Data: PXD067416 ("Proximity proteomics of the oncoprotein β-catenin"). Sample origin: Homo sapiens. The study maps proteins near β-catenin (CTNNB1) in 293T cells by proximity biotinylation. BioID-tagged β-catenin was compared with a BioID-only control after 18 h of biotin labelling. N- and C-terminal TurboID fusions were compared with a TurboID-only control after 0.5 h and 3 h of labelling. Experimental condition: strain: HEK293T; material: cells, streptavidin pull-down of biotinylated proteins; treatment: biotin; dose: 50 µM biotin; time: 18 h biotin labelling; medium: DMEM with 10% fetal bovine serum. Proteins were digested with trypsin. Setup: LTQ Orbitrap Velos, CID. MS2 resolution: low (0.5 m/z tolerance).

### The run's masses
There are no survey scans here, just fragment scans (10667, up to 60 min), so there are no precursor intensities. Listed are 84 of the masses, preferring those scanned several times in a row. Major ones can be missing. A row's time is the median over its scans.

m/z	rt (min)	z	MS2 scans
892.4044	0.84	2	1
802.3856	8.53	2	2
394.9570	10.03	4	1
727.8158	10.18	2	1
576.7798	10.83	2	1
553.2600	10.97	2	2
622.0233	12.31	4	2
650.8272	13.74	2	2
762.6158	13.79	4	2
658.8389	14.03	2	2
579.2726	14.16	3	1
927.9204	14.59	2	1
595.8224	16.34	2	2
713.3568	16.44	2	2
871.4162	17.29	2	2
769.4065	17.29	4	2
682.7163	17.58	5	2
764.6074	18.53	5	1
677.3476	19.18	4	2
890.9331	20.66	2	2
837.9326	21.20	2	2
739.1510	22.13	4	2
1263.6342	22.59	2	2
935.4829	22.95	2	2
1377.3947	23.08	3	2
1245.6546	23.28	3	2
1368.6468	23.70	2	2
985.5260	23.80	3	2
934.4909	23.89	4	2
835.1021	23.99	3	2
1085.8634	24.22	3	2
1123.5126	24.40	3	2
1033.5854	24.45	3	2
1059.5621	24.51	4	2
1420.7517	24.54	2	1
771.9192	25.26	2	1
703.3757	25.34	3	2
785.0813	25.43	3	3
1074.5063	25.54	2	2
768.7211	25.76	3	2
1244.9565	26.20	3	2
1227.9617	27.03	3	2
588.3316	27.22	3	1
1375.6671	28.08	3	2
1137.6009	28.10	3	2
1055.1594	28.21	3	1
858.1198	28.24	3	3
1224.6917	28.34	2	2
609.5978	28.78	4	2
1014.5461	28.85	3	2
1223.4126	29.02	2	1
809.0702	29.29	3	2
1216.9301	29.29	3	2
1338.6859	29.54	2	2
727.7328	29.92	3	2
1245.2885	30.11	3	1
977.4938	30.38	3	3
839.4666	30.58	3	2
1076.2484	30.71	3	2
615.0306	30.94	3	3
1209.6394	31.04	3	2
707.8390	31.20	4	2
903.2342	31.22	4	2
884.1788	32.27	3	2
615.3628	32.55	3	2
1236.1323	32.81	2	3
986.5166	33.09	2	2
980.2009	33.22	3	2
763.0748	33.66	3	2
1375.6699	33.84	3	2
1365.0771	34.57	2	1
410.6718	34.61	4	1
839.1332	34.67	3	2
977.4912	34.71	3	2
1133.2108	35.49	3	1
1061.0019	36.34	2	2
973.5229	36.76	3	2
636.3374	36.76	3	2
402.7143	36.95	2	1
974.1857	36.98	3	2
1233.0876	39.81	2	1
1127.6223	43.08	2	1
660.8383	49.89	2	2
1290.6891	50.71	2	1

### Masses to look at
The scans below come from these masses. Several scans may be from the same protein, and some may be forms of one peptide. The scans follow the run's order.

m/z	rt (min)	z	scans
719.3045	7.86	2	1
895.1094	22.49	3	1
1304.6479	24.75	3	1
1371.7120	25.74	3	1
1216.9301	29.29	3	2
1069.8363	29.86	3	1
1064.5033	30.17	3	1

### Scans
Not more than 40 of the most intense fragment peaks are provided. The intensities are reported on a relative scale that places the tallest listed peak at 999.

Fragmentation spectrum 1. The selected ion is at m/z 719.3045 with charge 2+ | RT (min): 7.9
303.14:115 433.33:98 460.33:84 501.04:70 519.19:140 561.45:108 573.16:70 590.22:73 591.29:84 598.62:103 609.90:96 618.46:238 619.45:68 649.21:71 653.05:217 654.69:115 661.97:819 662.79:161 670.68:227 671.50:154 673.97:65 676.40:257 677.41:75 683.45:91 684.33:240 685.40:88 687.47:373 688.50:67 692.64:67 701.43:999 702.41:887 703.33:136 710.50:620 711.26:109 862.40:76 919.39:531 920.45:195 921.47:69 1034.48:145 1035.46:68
Peptide call: N[Deamidated]SNSDGGEGGEGTKK
Conf.: likely, 80%
Other possibilities: NSN[Deamidated]SDGGEGGEGTKK, long shot, 15%
These differ only in where the modification sits.
From: ADP-ribosylation factor GTPase-activating protein 1 (ARFGAP1, Q8N6T3)
Annotated peaks for the first candidate: 661.97 -> y14++; 710.50 -> prec-H2O++; 919.39 -> y10; 676.40 -> y7; 618.46 -> y13++; 920.45 -> y10 13C; 1034.48 -> y11; 519.19 -> b5; 561.45 -> y12++; 433.33 -> y4; 460.33 -> y10++; 862.40 -> y9; 677.41 -> y7 13C; 501.04 -> b5-H2O; 1035.46 -> y11 13C

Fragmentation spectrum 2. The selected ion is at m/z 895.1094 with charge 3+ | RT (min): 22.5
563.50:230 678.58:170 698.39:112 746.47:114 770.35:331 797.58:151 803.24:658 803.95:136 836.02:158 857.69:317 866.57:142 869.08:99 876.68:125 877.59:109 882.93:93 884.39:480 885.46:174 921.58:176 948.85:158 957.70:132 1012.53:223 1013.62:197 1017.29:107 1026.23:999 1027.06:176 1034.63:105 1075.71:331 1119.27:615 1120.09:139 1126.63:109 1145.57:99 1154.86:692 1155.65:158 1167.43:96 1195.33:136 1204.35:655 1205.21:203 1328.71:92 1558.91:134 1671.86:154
Peptide call: IYVASVHQDLSDDDIKSVFEAFGK
Conf.: near certain, 99%
Other possibilities: none
From: Poly(U)-binding-splicing factor PUF60 (PUF60, Q9UHX1)
Annotated peaks: 1026.23 -> y18++; 1154.86 -> y21++; 803.24 -> y22+++; 1204.35 -> y22++; 1119.27 -> y20++; 884.39 -> y8; 1075.71 -> y19++; 770.35 -> b7 or y21+++; 857.69 -> y23+++; 563.50 -> y10++; 1012.53 -> y9; 885.46 -> y8 13C; 678.58 -> y12++; 836.02 -> y15++; 1671.86 -> b15; 797.58 -> y7; 866.57 -> y8-H2O; 1195.33 -> y22-H2O++; 1558.91 -> b14; 957.70 -> y17++; 746.47 -> y20+++; 698.39 -> y6; 1126.63 -> b10; 1145.57 -> y21-H2O++; 1167.43 -> b21++; 1328.71 -> b12

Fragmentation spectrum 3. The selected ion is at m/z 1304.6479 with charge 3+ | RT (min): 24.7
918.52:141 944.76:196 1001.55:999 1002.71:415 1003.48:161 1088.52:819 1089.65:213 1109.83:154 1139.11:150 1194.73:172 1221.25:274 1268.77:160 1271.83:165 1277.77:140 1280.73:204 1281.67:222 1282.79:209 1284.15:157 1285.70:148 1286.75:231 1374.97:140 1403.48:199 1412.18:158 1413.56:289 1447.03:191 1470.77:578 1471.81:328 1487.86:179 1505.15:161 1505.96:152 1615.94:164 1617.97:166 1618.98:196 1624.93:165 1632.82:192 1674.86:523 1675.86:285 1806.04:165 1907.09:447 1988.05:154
Peptide call: QTIAHQQQQLTNLQMAAVTMGFGDPLSPLQSMAAQR picked at isotope +1
Conf.: very likely, 85%
Other possibilities: none
From: Poly(U)-binding-splicing factor PUF60 (PUF60, Q9UHX1)
Annotated peaks: 1001.55 -> y9; 1088.52 -> y10; 1470.77 -> y14; 1674.86 -> y16; 1907.09 -> y18; 1002.71 -> y9 13C; 1471.81 -> y14 13C; 1413.56 -> y13; 1675.86 -> y16 13C; 1221.25 -> b22++; 1281.67 -> y12-NH3; 1089.65 -> y10 13C; 1282.79 -> y12-NH3 13C; 1280.73 -> y12-H2O; 1403.48 -> b26-H2O++; 1618.98 -> y15 13C; 1632.82 -> b14; 1487.86 -> b13-NH3; 1617.97 -> y15; 1624.93 -> b30++; 1806.04 -> y17; 1615.94 -> b30-H2O++ or b14-NH3; 1412.18 -> b26++; 1988.05 -> b18-NH3 or y19-H2O; 1277.77 -> b11

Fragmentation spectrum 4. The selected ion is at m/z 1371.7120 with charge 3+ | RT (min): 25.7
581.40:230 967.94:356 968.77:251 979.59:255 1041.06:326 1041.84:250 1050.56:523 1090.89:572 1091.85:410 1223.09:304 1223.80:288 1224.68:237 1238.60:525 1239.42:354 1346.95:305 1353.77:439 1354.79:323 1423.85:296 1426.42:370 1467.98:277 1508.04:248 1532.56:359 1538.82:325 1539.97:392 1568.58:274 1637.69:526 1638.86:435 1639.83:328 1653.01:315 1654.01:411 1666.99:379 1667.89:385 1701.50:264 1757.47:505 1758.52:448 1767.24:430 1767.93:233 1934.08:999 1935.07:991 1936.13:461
Peptide call: LYAVHQEGNKNVGLDIEAEVPAVKDMLEAGILDTYLGK
Conf.: very likely, 90%
Other possibilities: none
From: T-complex protein 1 subunit theta (CCT8, P50990)
Annotated peaks: 1934.08 -> y18; 1935.07 -> y18 13C; 1090.89 -> b20++; 1238.60 -> y23++; 1050.56 -> y10; 1353.77 -> b12; 1767.24 -> b33++; 1667.89 -> y15 13C; 1666.99 -> y15; 1532.56 -> b28++; 1041.06 -> b19++; 1538.82 -> y14; 1354.79 -> b12 13C; 1653.01 -> b31++; 1223.09 -> y34+++; 1423.85 -> y13; 1467.98 -> b27++; 1701.50 -> y32++; 979.59 -> y9; 581.40 -> y5

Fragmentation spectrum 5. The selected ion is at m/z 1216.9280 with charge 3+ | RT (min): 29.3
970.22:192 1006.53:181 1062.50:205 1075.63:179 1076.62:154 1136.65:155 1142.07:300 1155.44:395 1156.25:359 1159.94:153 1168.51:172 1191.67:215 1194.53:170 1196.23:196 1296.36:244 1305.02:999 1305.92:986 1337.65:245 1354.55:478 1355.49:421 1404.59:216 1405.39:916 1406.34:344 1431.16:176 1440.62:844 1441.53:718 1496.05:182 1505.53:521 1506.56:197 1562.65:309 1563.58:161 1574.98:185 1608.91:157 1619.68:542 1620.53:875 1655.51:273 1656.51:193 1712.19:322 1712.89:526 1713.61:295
Peptide call: ILNANDEATVSVLGELAAEMNGVFDTTFQSHLNK
Conf.: very likely, 90%
Other possibilities: none
From: Mitotic checkpoint serine/threonine-protein kinase BUB1 beta (BUB1B, O60566)
Annotated peaks: 1305.02 -> y24++; 1440.62 -> y27++; 1619.68 -> y30++; 1354.55 -> y25++; 1155.44 -> y21++; 1712.19 -> y32++; 1562.65 -> y29++; 1337.65 -> y11; 1404.59 -> y26++; 1062.50 -> y19++; 970.22 -> y17++; 1075.63 -> y9; 1076.62 -> y9 13C

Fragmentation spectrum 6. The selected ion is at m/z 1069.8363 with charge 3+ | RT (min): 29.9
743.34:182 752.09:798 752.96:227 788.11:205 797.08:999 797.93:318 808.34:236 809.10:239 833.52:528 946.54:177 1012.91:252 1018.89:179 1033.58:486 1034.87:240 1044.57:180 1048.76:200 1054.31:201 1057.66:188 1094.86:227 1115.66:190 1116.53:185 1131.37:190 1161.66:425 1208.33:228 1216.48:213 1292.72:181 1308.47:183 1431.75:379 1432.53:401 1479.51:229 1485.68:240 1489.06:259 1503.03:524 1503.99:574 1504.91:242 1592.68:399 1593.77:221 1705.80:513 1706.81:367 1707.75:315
Peptide call: AMEGLGM[Oxidation]DEGDGEGNILPIMQSIMQNLLSK
Conf.: toss-up, 45%
Other possibilities: AM[Oxidation]EGLGMDEGDGEGNILPIMQSIMQNLLSK, toss-up, 40%
These differ only in where the modification sits.
From: Peroxisomal biogenesis factor 19 (PEX19, P40855)
Annotated peaks for the first candidate: 797.08 -> b16++; 752.09 -> y13++; 833.52 -> y7; 1503.03 -> y13 or y28++; 1705.80 -> b17; 1033.58 -> y9; 1161.66 -> y10; 1592.68 -> b16; 1706.81 -> b17 13C; 1479.51 -> b15; 1593.77 -> b16 13C; 788.11 -> b16-H2O++; 1131.37 -> b22++; 1308.47 -> b13; 1292.72 -> y11; 946.54 -> y8

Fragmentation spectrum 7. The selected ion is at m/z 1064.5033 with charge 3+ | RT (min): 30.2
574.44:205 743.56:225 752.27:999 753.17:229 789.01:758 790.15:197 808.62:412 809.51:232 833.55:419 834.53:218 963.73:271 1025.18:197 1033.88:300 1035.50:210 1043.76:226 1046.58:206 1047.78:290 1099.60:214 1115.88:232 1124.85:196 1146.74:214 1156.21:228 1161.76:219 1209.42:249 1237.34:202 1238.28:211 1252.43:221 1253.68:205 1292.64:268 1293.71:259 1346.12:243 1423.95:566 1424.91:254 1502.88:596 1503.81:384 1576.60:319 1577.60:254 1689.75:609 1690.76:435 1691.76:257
Peptide call: AMEGLGMDEGDGEGNILPIMQSIMQNLLSK
Conf.: very likely, 90%
Other possibilities: none
From: Peroxisomal biogenesis factor 19 (PEX19, P40855)
Annotated peaks: 752.27 -> y13++; 789.01 -> b16++; 1689.75 -> b17; 1502.88 -> y13; 1690.76 -> b17 13C; 833.55 -> y7; 808.62 -> y14++; 1503.81 -> y13 13C; 1576.60 -> b16; 1033.88 -> y9; 1292.64 -> y11 or b13; 1577.60 -> b16 13C; 1346.12 -> y25++; 1043.76 -> y19++; 1161.76 -> y10; 834.53 -> y7 13C; 574.44 -> y5

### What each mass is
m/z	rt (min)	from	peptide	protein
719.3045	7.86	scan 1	N[Deamidated]SNSDGGEGGEGTKK (site uncertain)	ARFGAP1
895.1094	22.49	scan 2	IYVASVHQDLSDDDIKSVFEAFGK	PUF60
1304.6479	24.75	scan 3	QTIAHQQQQLTNLQMAAVTMGFGDPLSPLQSMAAQR picked at isotope +1	PUF60
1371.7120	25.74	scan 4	LYAVHQEGNKNVGLDIEAEVPAVKDMLEAGILDTYLGK	CCT8
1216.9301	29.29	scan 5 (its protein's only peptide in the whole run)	ILNANDEATVSVLGELAAEMNGVFDTTFQSHLNK	BUB1B (rests on one peptide)
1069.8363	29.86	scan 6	AMEGLGM[Oxidation]DEGDGEGNILPIMQSIMQNLLSK (site uncertain)	PEX19
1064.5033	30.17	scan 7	AMEGLGMDEGDGEGNILPIMQSIMQNLLSK	PEX19

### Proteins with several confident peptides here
- Scans 2 and 3: 2 peptides of Poly(U)-binding-splicing factor PUF60 (PUF60, Q9UHX1). These scans cover residues 86-121 and 228-251 of its 559 residues.